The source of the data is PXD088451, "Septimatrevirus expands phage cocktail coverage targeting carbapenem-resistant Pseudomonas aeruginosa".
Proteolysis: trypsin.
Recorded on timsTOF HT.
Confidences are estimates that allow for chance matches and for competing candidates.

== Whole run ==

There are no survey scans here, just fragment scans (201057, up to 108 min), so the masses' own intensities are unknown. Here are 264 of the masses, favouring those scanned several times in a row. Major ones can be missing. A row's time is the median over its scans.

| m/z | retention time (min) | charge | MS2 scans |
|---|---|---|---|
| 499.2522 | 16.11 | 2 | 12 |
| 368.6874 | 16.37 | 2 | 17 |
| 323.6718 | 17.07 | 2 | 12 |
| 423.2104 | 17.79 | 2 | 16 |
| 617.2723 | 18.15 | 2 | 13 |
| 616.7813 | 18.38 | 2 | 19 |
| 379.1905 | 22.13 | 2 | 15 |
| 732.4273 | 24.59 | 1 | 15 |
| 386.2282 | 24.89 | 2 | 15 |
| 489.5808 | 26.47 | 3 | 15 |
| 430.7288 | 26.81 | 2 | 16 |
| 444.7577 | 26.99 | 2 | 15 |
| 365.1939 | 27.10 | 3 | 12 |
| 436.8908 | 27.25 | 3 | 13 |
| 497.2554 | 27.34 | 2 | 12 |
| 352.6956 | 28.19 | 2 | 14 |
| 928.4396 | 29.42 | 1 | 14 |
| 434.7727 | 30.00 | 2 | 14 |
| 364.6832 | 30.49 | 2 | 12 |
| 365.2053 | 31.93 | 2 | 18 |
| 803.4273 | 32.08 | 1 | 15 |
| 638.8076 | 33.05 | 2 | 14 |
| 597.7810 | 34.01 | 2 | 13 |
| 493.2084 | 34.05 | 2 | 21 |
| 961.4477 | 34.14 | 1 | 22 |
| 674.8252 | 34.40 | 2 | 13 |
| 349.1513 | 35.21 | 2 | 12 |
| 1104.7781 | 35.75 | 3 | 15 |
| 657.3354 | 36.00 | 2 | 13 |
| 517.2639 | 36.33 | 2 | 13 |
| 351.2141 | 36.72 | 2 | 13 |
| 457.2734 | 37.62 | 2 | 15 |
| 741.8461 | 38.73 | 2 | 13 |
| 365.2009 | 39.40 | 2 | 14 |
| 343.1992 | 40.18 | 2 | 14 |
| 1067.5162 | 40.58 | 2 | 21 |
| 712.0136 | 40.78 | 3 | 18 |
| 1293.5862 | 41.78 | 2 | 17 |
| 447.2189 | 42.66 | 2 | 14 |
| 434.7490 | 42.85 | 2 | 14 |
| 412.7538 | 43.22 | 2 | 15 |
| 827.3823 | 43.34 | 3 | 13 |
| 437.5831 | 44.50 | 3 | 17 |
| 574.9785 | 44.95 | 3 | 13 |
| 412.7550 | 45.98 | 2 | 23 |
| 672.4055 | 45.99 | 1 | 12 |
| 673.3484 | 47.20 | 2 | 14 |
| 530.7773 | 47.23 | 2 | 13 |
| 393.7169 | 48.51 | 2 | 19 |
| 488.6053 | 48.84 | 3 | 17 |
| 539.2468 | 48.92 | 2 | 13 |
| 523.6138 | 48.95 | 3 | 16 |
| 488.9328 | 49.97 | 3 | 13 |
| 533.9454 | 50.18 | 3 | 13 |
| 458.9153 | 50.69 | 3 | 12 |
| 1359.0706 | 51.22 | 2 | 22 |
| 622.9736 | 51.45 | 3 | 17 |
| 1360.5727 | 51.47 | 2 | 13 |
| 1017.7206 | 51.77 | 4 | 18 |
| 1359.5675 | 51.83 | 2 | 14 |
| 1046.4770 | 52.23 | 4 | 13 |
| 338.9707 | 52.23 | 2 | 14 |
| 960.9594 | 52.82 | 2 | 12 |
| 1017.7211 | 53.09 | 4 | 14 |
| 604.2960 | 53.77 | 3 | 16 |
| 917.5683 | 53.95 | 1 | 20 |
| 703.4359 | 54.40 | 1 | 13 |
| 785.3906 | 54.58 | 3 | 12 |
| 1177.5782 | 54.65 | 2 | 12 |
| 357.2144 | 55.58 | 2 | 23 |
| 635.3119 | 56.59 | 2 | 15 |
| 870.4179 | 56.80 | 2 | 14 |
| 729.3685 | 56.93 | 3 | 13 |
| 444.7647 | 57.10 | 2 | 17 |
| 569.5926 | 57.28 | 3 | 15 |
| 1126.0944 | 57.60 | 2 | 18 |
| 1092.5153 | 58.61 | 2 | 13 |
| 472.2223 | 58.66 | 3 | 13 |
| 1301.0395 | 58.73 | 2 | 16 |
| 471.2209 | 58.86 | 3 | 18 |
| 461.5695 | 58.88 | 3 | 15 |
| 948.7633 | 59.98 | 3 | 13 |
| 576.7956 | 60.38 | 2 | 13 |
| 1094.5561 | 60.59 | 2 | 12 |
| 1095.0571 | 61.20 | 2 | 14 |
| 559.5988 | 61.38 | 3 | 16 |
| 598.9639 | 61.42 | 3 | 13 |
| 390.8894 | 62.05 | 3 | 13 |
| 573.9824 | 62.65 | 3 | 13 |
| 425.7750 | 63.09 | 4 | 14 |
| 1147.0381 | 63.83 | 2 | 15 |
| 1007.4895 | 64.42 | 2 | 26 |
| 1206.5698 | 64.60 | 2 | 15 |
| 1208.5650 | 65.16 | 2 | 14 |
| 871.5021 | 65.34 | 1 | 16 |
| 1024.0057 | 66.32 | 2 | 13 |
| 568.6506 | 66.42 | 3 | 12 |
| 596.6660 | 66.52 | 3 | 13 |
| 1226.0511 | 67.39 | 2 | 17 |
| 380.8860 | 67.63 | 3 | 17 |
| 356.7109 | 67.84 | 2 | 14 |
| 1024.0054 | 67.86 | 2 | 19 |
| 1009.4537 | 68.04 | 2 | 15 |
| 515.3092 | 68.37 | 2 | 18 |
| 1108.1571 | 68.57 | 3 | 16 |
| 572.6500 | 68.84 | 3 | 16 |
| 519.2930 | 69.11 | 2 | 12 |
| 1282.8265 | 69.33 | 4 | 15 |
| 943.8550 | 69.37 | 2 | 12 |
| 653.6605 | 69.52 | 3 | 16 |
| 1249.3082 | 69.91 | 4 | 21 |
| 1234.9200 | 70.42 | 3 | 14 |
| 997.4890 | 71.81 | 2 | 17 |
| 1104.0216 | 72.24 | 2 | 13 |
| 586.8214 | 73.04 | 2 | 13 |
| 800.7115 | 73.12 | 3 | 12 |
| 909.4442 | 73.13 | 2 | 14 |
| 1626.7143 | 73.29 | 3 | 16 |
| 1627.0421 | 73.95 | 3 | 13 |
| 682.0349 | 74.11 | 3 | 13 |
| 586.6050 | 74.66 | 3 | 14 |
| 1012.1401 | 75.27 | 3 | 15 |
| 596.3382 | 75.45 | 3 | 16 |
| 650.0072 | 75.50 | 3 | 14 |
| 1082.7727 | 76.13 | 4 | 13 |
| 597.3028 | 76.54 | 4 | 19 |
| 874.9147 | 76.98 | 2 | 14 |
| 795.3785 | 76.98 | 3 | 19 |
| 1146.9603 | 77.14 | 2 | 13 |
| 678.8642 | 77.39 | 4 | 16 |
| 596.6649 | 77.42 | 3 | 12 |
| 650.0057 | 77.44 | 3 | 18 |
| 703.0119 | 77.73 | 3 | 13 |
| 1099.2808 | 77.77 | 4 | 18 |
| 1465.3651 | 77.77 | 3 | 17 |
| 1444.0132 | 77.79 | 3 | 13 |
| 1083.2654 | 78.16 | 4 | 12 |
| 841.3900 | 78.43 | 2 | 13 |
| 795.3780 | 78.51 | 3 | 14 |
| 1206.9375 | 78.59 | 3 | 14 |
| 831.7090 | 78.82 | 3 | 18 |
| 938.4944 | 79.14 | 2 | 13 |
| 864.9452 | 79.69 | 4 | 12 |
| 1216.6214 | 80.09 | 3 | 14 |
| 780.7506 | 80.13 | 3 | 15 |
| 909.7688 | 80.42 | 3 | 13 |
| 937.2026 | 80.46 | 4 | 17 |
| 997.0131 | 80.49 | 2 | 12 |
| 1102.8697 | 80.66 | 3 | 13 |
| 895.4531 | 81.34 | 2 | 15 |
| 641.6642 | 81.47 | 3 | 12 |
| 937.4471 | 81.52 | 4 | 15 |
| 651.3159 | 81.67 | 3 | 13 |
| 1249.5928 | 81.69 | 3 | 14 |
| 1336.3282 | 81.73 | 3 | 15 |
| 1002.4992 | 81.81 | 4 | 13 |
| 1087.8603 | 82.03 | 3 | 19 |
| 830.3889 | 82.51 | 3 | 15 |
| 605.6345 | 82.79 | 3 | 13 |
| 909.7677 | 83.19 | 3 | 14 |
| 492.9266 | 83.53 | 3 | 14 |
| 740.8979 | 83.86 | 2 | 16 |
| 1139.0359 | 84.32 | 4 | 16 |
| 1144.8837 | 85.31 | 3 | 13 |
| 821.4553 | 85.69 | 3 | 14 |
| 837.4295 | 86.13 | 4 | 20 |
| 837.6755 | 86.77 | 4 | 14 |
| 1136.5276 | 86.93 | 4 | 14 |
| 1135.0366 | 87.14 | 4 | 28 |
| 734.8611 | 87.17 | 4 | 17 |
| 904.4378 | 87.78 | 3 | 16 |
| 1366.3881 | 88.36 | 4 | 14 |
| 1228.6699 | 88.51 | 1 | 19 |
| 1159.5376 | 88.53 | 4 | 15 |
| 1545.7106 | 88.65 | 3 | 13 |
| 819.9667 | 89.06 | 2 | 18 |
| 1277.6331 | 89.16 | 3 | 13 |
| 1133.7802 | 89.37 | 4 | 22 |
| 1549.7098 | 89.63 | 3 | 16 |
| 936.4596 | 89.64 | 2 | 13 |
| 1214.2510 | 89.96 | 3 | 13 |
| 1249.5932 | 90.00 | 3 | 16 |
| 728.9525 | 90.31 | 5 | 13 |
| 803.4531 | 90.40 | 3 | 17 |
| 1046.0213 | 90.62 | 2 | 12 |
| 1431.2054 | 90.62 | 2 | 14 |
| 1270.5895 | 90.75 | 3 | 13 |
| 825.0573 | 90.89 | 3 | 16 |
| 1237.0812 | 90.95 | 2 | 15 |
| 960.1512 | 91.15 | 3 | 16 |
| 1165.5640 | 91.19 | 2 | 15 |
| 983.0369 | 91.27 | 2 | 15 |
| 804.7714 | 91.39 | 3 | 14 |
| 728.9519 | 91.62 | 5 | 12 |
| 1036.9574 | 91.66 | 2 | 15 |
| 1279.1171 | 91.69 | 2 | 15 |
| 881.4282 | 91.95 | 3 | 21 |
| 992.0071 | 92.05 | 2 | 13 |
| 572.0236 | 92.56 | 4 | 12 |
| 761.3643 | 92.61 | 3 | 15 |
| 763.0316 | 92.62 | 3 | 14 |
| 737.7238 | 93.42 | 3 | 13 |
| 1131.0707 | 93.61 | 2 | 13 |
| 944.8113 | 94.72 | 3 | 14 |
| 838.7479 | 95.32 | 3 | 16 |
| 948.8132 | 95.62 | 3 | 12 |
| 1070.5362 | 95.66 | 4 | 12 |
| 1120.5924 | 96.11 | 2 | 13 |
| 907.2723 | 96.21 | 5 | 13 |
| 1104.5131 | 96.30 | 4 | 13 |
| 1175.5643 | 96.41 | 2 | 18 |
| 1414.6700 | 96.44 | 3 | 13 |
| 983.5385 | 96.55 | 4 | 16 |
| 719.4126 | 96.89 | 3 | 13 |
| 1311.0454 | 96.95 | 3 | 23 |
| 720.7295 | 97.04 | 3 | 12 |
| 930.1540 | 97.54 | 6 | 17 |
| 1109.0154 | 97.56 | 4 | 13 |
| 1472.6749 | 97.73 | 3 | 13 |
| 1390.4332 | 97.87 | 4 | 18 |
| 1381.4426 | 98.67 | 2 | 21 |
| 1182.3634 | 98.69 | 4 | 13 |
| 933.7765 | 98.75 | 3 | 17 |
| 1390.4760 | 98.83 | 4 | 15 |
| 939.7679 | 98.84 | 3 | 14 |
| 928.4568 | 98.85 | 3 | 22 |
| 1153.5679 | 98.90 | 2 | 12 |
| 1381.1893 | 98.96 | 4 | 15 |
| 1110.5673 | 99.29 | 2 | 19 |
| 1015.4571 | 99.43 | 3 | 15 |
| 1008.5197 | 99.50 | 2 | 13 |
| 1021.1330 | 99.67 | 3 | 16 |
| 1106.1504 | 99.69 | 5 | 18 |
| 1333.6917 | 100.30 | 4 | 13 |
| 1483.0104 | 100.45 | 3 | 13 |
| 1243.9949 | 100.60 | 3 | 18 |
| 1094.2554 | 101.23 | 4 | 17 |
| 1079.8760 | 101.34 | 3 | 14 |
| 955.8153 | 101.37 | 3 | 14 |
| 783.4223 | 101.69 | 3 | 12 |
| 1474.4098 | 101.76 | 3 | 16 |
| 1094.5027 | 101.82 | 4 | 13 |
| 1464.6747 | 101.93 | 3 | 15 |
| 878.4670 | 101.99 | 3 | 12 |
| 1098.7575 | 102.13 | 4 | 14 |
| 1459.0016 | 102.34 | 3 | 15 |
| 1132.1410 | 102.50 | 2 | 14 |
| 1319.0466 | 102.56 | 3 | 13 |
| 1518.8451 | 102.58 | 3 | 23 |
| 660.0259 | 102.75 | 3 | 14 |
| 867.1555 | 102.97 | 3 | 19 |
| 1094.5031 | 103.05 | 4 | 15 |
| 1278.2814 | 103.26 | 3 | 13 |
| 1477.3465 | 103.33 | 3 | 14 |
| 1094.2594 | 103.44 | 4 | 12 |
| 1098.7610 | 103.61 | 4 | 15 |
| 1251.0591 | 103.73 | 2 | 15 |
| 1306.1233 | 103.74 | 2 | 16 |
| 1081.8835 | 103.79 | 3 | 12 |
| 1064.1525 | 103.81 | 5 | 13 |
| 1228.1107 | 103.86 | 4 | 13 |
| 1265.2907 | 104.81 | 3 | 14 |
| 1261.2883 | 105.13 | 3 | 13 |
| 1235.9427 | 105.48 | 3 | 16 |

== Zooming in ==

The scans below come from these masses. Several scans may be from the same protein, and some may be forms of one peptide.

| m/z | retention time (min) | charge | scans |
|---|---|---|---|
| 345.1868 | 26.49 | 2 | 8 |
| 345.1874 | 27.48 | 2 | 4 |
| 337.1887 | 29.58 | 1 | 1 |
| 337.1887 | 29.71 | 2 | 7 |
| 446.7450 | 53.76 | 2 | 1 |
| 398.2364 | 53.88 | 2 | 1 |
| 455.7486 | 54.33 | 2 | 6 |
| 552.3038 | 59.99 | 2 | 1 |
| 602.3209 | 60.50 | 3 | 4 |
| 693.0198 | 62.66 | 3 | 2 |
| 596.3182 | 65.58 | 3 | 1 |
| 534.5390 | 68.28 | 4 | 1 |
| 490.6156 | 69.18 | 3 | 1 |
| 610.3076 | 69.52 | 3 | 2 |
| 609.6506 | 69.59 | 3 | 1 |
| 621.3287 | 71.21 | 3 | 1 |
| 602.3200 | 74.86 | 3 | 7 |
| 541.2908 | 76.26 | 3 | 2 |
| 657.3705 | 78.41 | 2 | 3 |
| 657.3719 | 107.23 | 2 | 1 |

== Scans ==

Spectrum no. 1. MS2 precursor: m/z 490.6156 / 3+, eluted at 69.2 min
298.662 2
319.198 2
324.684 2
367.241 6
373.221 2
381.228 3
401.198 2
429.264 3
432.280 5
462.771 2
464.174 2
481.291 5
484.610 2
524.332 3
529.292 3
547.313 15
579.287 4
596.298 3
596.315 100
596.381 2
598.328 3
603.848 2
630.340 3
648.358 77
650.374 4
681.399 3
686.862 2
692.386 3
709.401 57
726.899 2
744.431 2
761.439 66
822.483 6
Best match: RPLNDIITDLATK (99%)
Source protein: Internal (Core) protein (A0A6M4B765, Pseudomonas phage Epa15)
Fragment annotation: 298.662: b5^2+, 319.198: y3, 324.684: y6^2+, 367.241: b3, 381.228: y7^2+, 432.280: y4, 481.291: b4, 484.610: precursor-H2O^3+, 529.292: y5-H2O, 547.313: y5, 579.287: b5-NH3, 596.315: b5, 630.340: y6-H2O, 648.358: y6, 692.386: b6-NH3, 709.401: b6, 761.439: y7, 822.483: b7

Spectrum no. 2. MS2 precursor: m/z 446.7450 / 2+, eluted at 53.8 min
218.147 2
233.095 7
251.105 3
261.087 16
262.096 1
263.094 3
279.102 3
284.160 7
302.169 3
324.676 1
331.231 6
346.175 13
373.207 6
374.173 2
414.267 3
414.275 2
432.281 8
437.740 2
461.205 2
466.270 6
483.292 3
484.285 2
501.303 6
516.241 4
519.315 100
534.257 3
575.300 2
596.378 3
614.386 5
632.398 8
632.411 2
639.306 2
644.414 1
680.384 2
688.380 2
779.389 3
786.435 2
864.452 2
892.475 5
Best match: D(-h2o)YLSTLAK (85%)
Source protein: Internal (Core) protein (A0A6M4B765, Pseudomonas phage Epa15)
Fragment annotation: 218.147: y2, 233.095: a2, 261.087: b2, 284.160: int LST-H2O, 302.169: int LST, 331.231: y3, 346.175: a3, 373.207: int STLA, 374.173: b3, 414.275: y4-H2O, 432.281: y4, 437.740: precursor-H2O^2+, 461.205: b4, 501.303: y5-H2O, 519.315: y5, 614.386: y6-H2O, 632.398: y6, 892.475: precursor

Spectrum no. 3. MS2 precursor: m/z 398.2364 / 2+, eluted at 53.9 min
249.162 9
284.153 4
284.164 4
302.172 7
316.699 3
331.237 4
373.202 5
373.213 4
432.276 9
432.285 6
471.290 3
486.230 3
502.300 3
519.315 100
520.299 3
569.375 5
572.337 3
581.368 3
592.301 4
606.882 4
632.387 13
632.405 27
Relative to scan 2, the neutral mass is about 97.02 Da lighter. Shared peaks include that scan's y3, y4, y5 and y6.
Best match: YLSTLAK (98%)
Source protein: Internal (Core) protein (A0A6M4B765, Pseudomonas phage Epa15)
Fragment annotation: 249.162: a2, 284.164: int LST-H2O, 302.172: int LST, 316.699: y6^2+, 331.237: y3, 373.213: int STLA, 432.285: y4, 502.300: y5-NH3, 519.315: y5, 632.405: y6

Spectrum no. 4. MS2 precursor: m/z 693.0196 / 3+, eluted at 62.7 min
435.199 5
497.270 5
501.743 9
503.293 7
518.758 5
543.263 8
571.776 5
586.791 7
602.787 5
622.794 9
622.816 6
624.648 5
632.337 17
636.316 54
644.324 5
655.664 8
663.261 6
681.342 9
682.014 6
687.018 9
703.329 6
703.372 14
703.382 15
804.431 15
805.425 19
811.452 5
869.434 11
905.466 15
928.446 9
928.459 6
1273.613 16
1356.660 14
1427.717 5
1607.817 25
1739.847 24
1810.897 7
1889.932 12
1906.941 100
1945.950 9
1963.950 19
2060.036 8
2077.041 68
Best match: IGPAMGK(cam)VTEMTTAELQSR (60%); alternatively (cam)-IGPAMGKVTEMTTAELQSR (5%); alternatively IGPAM(cam)GKVTEMTTAELQSR (5%)
These differ only in where the modification sits.
Source protein: Internal (Core) protein (A0A6M4B765, Pseudomonas phage Epa15), if the peptide is right
Fragment annotation (best match): 503.293: y4, 518.758: y9^2+, 586.791: b11^2+, 632.337: y5, 636.316: y17^3+, 687.018: precursor-H2O^3+, 703.372: y6, 804.431: y7, 811.452: b8, 905.466: y8, 1273.613: b12, 1356.660: b13-H2O, 1427.717: b14-H2O, 1607.817: y14, 1889.932: y17-NH3, 1906.941: y17, 1945.950: y18-H2O, 1963.950: y18, 2077.041: precursor

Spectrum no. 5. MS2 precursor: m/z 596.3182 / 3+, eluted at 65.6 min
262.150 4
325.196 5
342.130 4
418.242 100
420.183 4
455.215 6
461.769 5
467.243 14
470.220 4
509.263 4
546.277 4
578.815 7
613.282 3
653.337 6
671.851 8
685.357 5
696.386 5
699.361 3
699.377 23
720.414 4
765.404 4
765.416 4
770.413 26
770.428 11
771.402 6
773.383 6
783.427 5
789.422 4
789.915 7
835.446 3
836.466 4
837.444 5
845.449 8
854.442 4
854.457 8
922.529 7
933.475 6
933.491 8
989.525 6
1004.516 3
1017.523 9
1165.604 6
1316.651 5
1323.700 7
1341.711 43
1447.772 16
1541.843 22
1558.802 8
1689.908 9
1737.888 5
Best match: LKPDEISAYAD(-h2o)ALGVSR (85%)
Source protein: Internal (Core) protein (A0A6M4B765, Pseudomonas phage Epa15)
Fragment annotation: 262.150: y2, 342.130: int PDE, 418.242: y4, 455.215: int PDEI, 467.243: y9^2+, 509.263: b9^2+, 546.277: y11^2+, 613.282: int PDEISA, 685.357: b13^2+, 696.386: b6, 699.377: y7, 765.416: b7-H2O, 770.413: y8, 773.383: y15^2+, 783.427: b7, 836.466: b8-H2O, 837.444: y16^2+, 854.457: b8, 933.475: y9, 989.525: a9, 1004.516: y10, 1017.523: b9, 1316.651: y13-NH3

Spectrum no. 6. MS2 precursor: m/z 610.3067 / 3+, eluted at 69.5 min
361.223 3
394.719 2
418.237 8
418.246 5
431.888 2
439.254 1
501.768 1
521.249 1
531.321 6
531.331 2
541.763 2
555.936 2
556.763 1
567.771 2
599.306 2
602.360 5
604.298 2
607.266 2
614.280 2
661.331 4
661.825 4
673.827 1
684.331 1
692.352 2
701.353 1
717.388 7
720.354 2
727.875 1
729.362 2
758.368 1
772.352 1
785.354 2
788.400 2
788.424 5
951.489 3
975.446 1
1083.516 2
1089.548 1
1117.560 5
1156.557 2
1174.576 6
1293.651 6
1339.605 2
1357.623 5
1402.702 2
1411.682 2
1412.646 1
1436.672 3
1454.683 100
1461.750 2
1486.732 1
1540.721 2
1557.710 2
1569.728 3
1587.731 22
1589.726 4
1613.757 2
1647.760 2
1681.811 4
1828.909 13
Best match: LKPDEISAYADALGVSR and an aluminium ion in place of three protons (+23.958 Da), position not fixed by the fragments (90%)
Source protein: Internal (Core) protein (A0A6M4B765, Pseudomonas phage Epa15)
Fragment annotation: 361.223: y3, 394.719: y8^2+, 418.237: y4, 521.249: b9^2+, 531.321: y5, 556.763: b10^2+, 602.360: y6, 604.298: precursor-H2O^3+, 607.266: b5, 614.280: b11^2+, 692.352: a6, 717.388: y7, 720.354: b6, 785.354: y15-H2O^2+, 788.424: y8, 951.489: y9, 1411.682: b13, 1569.728: y15-H2O, 1587.731: y15, 1828.909: precursor

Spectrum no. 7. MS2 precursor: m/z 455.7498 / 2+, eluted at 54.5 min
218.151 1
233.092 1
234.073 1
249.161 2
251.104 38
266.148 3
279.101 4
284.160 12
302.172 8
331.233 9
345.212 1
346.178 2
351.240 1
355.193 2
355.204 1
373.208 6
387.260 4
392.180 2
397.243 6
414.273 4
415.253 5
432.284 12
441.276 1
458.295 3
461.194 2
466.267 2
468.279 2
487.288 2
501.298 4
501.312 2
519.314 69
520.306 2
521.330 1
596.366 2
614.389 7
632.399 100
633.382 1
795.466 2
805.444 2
Compared with scan 2, the neutral mass is about 18.01 Da heavier. Recurring here: scan 2's y2, y3, y4, y5 and y6. Shifted by that mass: scan 2's b2 to 279.101, b3 to 392.180.
Best match: DYLSTLAK (99%)
Source protein: Internal (Core) protein (A0A6M4B765, Pseudomonas phage Epa15)
Fragment annotation: 218.151: y2, 251.104: a2, 279.101: b2, 284.160: int LST-H2O, 302.172: int LST, 331.233: y3, 373.208: int STLA, 392.180: b3, 414.273: y4-H2O, 415.253: y4-NH3, 432.284: y4, 501.298: y5-H2O, 519.314: y5, 614.389: y6-H2O, 632.399: y6, 795.466: y7

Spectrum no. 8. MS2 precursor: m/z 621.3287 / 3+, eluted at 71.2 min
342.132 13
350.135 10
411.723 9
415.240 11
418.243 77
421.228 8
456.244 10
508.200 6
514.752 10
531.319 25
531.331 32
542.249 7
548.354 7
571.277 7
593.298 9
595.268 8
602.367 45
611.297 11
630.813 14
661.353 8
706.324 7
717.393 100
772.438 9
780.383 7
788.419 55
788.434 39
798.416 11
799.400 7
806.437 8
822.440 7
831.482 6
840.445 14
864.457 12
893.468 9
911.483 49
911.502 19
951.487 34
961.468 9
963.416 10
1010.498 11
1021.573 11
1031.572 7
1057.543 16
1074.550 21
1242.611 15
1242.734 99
Best match: LK(cam)PDEISAYADALGVSR (30%)
Source protein: Internal (Core) protein (A0A6M4B765, Pseudomonas phage Epa15), if the peptide is right
Fragment annotation: 342.132: int PDE, 350.135: int YAD, 411.723: b7-H2O^2+, 418.243: y4, 456.244: b8^2+, 531.319: y5, 542.249: int PDEIS, 602.367: y6, 630.813: b11^2+, 717.393: y7, 788.419: y8, 822.440: b7-H2O, 840.445: b7, 893.468: b8-H2O, 911.483: b8, 951.487: y9, 1074.550: b9, 1242.611: b11-H2O

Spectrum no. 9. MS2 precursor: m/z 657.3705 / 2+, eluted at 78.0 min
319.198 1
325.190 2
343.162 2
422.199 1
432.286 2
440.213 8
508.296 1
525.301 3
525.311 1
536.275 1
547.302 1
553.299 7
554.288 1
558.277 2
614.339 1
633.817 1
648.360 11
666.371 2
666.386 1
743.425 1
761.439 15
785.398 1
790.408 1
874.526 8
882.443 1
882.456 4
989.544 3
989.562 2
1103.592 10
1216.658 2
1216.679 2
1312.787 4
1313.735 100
Against scan 1, this peptide measures about 156.10 Da lighter. Recurring here: scan 1's y3, y4, y5, y6 and y7. Shifted by that mass: scan 1's b4 to 325.190 (b3 here), b5 to 440.213 (b4 here), b6 to 553.299 (b5 here), b7 to 666.386 (b6 here).
Best match: PLNDIITDLATK (99%)
Source protein: Internal (Core) protein (A0A6M4B765, Pseudomonas phage Epa15)
Fragment annotation: 319.198: y3, 325.190: b3, 343.162: int LND, 422.199: b4-H2O, 432.286: y4, 440.213: b4, 525.301: a5, 536.275: b5-NH3, 547.302: y5, 553.299: b5, 648.360: y6, 666.386: b6, 743.425: y7-H2O, 761.439: y7, 874.526: y8, 882.456: b8, 989.544: y9, 1103.592: y10, 1216.679: y11, 1313.735: precursor

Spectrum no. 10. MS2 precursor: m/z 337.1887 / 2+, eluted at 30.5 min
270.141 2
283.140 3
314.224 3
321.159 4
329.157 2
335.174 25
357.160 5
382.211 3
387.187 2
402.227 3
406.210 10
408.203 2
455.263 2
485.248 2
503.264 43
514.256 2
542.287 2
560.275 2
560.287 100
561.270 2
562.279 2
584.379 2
Best match: IGPAMGK (90%)
Source protein: Internal (Core) protein (A0A6M4B765, Pseudomonas phage Epa15)
Fragment annotation: 335.174: y3, 357.160: int GPAM, 406.210: y4, 503.264: y5, 560.287: y6

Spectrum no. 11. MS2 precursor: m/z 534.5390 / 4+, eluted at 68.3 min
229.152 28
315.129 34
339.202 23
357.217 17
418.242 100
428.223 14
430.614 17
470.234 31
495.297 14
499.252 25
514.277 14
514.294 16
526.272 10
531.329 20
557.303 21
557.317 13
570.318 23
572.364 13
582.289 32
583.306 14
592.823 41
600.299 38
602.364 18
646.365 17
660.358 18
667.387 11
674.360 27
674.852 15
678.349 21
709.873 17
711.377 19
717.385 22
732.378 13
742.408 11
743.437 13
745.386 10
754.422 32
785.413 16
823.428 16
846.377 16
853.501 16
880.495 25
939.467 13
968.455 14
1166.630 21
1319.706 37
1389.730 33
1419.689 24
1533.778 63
Compared with scan 6, the neutral mass is about 306.23 Da heavier. Recurring here: that scan's y4, y5, y6 and y7. Shifted by that mass, divided by the ion's charge: scan 6's b9^2+ to 674.360 (b12^2+ here), b10^2+ to 709.873 (b13^2+ here).
Best match: MAKLKPDEISAYADALGVSR (90%)
Source protein: Internal (Core) protein (A0A6M4B765, Pseudomonas phage Epa15)
Fragment annotation: 357.217: int LGVS, 418.242: y4, 514.294: y5-NH3, 531.329: y5, 557.303: b10^2+, 572.364: b5, 592.823: b11^2+, 602.364: y6, 674.360: b12^2+, 709.873: b13^2+, 717.385: y7, 1166.630: b11-H2O, 1533.778: b14

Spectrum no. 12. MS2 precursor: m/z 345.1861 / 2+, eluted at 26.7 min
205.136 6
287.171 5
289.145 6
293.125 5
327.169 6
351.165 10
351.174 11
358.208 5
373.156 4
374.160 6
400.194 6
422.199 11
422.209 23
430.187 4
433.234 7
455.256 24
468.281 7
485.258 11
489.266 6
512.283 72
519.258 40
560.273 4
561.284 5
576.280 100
Compared with scan 10, the neutral mass is about 15.99 Da heavier. Shifted by that mass: scan 10's y3 to 351.174, y4 to 422.209, y5 to 519.258, y6 to 576.280.
Best match: IGPAM(ox)GK (80%)
Source protein: Internal (Core) protein (A0A6M4B765, Pseudomonas phage Epa15), if the peptide is right
Fragment annotation: 287.171: y3-CH4SO, 351.174: y3, 358.208: y4-CH4SO, 373.156: int GPAM(ox), 422.209: y4, 512.283: y6-CH4SO, 519.258: y5, 576.280: y6

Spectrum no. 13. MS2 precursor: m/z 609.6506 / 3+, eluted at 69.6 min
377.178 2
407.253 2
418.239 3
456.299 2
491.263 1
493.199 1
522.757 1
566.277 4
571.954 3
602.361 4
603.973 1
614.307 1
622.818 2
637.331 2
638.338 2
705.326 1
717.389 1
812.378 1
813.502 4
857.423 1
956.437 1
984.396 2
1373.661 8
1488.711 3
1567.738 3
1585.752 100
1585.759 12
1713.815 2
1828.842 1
Relative to scan 6, the neutral mass is about 1.97 Da lighter. Shared peaks include that scan's y4 and y6. Moved by the same mass: that scan's y15 to 1585.752.
Best match: LKPDEISAYADALGVSR, carrying a sodium ion in place of a proton (+21.982 Da) at an undetermined site (90%)
Source protein: Internal (Core) protein (A0A6M4B765, Pseudomonas phage Epa15)
Fragment annotation: 418.239: y4, 522.757: y10^2+, 566.277: y11^2+, 571.954: y16^3+, 602.361: y6, 603.973: precursor-NH3^3+, 614.307: y12-NH3^2+, 622.818: y12^2+, 857.423: y16^2+, 956.437: y9-NH3, 1373.661: y13, 1488.711: y14, 1567.738: y15-H2O, 1585.752: y15, 1713.815: y16

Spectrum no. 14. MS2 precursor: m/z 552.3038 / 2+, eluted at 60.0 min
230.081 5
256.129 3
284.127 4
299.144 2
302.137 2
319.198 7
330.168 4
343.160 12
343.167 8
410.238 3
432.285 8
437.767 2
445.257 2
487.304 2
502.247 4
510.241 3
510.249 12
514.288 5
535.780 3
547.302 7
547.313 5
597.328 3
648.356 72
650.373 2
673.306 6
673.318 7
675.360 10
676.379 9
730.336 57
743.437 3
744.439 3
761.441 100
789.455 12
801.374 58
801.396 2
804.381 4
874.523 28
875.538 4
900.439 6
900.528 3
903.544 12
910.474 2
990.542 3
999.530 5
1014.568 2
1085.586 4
Relative to scan 9, the neutral mass is about 210.13 Da lighter. Recurring here: that scan's y3, y4, y5, y6, y7 and y8. Moved by the same mass: that scan's b4 to 230.081 (b2 here), b5 to 343.160 (b3 here).
Best match: NDIITDLATK (99%)
Source protein: Internal (Core) protein (A0A6M4B765, Pseudomonas phage Epa15)
Fragment annotation: 230.081: b2, 319.198: y3, 330.168: int ITD, 343.160: b3, 432.285: y4, 437.767: y8^2+, 547.313: y5, 648.356: y6, 743.437: y7-H2O, 761.441: y7, 874.523: y8

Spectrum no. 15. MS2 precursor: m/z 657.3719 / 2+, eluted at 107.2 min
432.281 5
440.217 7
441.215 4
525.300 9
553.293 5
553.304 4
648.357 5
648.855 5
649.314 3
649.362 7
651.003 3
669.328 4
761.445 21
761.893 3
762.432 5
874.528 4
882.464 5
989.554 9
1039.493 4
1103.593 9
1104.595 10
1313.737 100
The same precursor as scan 9, but 29 min later. Shared peaks include that scan's b5, b8, y4, y6, y7, y8, y9 and y10.
Best match: PLNDIITDLATK (99%)
Source protein: Internal (Core) protein (A0A6M4B765, Pseudomonas phage Epa15)
Fragment annotation: 432.281: y4, 440.217: b4, 553.293: b5, 648.357: y6, 648.855: precursor-NH3^2+, 649.362: b6-NH3, 761.445: y7, 874.528: y8, 882.464: b8, 989.554: y9, 1103.593: y10, 1104.595: y10 13C, 1313.737: precursor

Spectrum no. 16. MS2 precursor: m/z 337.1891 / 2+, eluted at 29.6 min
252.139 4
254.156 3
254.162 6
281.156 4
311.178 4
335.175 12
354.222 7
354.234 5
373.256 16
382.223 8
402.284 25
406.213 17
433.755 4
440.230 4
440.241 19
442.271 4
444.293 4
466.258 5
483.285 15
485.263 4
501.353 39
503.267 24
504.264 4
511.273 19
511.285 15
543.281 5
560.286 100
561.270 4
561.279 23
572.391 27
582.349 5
The same precursor as scan 10. Recurring here: that scan's y3, y4, y5 and y6.
Best match: IGPAMGK (80%)
Source protein: Internal (Core) protein (A0A6M4B765, Pseudomonas phage Epa15), if the peptide is right
Fragment annotation: 252.139: y5^2+, 335.175: y3, 406.213: y4, 503.267: y5, 560.286: y6

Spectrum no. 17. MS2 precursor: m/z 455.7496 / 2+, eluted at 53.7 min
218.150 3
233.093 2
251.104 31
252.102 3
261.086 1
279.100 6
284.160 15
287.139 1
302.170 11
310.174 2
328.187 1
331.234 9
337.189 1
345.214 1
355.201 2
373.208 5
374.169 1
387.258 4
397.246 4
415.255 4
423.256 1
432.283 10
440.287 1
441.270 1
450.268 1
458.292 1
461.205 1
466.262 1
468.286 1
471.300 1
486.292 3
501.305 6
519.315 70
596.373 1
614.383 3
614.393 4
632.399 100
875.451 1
The same precursor as scan 7. Recurring here: scan 7's b2, y2, y3, y4, y5 and y6.
Best match: DYLSTLAK (99%)
Source protein: Internal (Core) protein (A0A6M4B765, Pseudomonas phage Epa15)
Fragment annotation: 218.150: y2, 251.104: a2, 261.086: b2-H2O, 279.100: b2, 284.160: int LST-H2O, 302.170: int LST, 331.234: y3, 373.208: int STLA, 374.169: b3-H2O, 415.255: y4-NH3, 432.283: y4, 461.205: b4-H2O, 501.305: y5-H2O, 519.315: y5, 614.383: y6-H2O, 632.399: y6

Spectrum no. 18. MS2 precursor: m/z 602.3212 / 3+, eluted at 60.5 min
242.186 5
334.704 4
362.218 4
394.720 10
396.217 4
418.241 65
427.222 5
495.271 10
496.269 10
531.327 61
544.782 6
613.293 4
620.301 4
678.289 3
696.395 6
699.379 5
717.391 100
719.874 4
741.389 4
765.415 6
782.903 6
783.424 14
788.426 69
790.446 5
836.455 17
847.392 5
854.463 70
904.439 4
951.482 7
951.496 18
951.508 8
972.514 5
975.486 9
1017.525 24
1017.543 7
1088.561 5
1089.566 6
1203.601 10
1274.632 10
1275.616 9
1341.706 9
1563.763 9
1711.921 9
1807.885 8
Relative to scan 5, this peptide measures about 18.01 Da heavier. Recurring here: scan 5's b6, b7, b8, b9 and y4. Shifted by that mass: scan 5's y7 to 717.391, y8 to 788.426, y9 to 951.496.
Best match: LKPDEISAYADALGVSR (99%)
Source protein: Internal (Core) protein (A0A6M4B765, Pseudomonas phage Epa15)
Fragment annotation: 242.186: b2, 394.720: y8^2+, 418.241: y4, 531.327: y5, 544.782: b10^2+, 696.395: b6, 699.379: y7-H2O, 717.391: y7, 765.415: b7-H2O, 783.424: b7, 788.426: y8, 836.455: b8-H2O, 854.463: b8, 951.496: y9, 1017.525: b9, 1088.561: b10, 1089.566: b10 13C, 1203.601: b11, 1274.632: b12, 1563.763: y15

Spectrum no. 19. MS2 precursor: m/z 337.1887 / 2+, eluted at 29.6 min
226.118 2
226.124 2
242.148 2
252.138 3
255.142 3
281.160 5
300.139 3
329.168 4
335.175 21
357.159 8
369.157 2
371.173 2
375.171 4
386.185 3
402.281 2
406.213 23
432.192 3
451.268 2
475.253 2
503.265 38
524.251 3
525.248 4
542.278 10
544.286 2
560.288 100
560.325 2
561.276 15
The same precursor as scan 10. The peaks in common include that scan's y3, y4, y5 and y6.
Best match: IGPAMGK (85%)
Source protein: Internal (Core) protein (A0A6M4B765, Pseudomonas phage Epa15)
Fragment annotation: 226.118: int GPA, 252.138: y5^2+, 300.139: int PAM, 335.175: y3, 357.159: int GPAM, 406.213: y4, 503.265: y5, 560.288: y6

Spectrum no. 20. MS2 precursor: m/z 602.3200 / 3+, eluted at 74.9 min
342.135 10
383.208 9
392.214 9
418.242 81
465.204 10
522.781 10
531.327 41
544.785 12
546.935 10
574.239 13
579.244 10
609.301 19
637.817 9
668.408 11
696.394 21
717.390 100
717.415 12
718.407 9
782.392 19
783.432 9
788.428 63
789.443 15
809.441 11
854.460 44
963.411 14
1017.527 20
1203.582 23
The same precursor as scan 18, but 14 min later. Recurring here: scan 18's b8, b9, b10^2+, b11, y4, y5, y7 and y8.
Best match: LKPDEISAYADALGVSR (99%)
Source protein: Internal (Core) protein (A0A6M4B765, Pseudomonas phage Epa15)
Fragment annotation: 383.208: b7-H2O^2+, 392.214: b7^2+, 418.242: y4, 531.327: y5, 544.785: b10^2+, 637.817: b12^2+, 696.394: b6, 717.390: y7, 782.392: y15^2+, 783.432: b7, 788.428: y8, 854.460: b8, 1017.527: b9, 1203.582: b11

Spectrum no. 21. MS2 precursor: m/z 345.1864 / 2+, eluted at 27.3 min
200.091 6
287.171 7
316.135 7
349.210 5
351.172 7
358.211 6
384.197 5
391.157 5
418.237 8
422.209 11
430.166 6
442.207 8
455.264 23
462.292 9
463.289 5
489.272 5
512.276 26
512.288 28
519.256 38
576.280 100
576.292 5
Against scan 10, this peptide measures about 16.00 Da heavier. Shifted by that mass: that scan's y3 to 351.172, y4 to 422.209, y5 to 519.256, y6 to 576.280.
Best match: IGPAM(ox)GK (80%)
Source protein: Internal (Core) protein (A0A6M4B765, Pseudomonas phage Epa15), if the peptide is right
Fragment annotation: 287.171: y3-CH4SO, 316.135: int PAM(ox), 351.172: y3, 358.211: y4-CH4SO, 422.209: y4, 455.264: y5-CH4SO, 519.256: y5, 576.280: y6

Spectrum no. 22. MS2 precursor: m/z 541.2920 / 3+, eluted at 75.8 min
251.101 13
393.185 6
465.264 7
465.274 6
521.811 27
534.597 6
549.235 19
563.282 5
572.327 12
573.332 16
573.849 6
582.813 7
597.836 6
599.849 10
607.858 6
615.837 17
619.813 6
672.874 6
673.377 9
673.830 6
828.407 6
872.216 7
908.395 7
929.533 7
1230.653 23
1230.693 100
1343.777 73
Best match: DYLSTLAK(cam)IGPAMGK (40%)
Source protein: Internal (Core) protein (A0A6M4B765, Pseudomonas phage Epa15), if the peptide is right
Fragment annotation: 251.101: a2, 465.264: y9^2+, 521.811: y10^2+, 572.327: y11^2+, 615.837: y12^2+, 673.377: y7, 929.533: y9, 1230.693: y12, 1343.777: y13

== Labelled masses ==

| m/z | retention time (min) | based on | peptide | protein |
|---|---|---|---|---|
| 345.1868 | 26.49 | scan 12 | IGPAM(ox)GK (uncertain) | Internal (Core) protein (A0A6M4B765), if the peptide is right |
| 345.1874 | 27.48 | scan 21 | IGPAM(ox)GK (uncertain) | Internal (Core) protein (A0A6M4B765), if the peptide is right |
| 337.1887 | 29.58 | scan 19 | IGPAMGK | Internal (Core) protein (A0A6M4B765) |
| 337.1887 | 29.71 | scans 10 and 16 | IGPAMGK | Internal (Core) protein (A0A6M4B765) |
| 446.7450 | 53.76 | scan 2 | D(-h2o)YLSTLAK | Internal (Core) protein (A0A6M4B765) |
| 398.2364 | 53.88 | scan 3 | YLSTLAK | Internal (Core) protein (A0A6M4B765) |
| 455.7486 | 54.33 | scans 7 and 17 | DYLSTLAK | Internal (Core) protein (A0A6M4B765) |
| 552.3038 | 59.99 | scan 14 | NDIITDLATK | Internal (Core) protein (A0A6M4B765) |
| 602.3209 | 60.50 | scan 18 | LKPDEISAYADALGVSR | Internal (Core) protein (A0A6M4B765) |
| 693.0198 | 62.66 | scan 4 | IGPAMGK(cam)VTEMTTAELQSR (uncertain) | Internal (Core) protein (A0A6M4B765), if the peptide is right |
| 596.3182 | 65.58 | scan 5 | LKPDEISAYAD(-h2o)ALGVSR | Internal (Core) protein (A0A6M4B765) |
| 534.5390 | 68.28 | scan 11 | MAKLKPDEISAYADALGVSR | Internal (Core) protein (A0A6M4B765) |
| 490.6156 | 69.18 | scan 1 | RPLNDIITDLATK | Internal (Core) protein (A0A6M4B765) |
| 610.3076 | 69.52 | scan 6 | LKPDEISAYADALGVSR plus an aluminium ion in place of three protons (+23.958 Da), site not determined | Internal (Core) protein (A0A6M4B765) |
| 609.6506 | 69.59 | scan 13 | LKPDEISAYADALGVSR and a sodium ion in place of a proton (+21.982 Da), position not fixed by the fragments | Internal (Core) protein (A0A6M4B765) |
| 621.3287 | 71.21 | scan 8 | LK(cam)PDEISAYADALGVSR (only a guess) | Internal (Core) protein (A0A6M4B765), if the peptide is right |
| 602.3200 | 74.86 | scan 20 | LKPDEISAYADALGVSR | Internal (Core) protein (A0A6M4B765) |
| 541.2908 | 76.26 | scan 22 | DYLSTLAK(cam)IGPAMGK (only a guess) | Internal (Core) protein (A0A6M4B765), if the peptide is right |
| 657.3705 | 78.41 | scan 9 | PLNDIITDLATK | Internal (Core) protein (A0A6M4B765) |
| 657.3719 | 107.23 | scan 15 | PLNDIITDLATK | Internal (Core) protein (A0A6M4B765) |

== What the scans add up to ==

- Scans 1, 2, 3, 5, 6, 7, 9, 10, 11, 13, 14, 15, 17, 18, 19 and 20: 8 peptides of Internal (Core) protein (A0A6M4B765, Pseudomonas phage Epa15). These scans cover residues 180-227 of its 858 residues. Scans 4, 8, 12, 16, 21 and 22 may belong here too.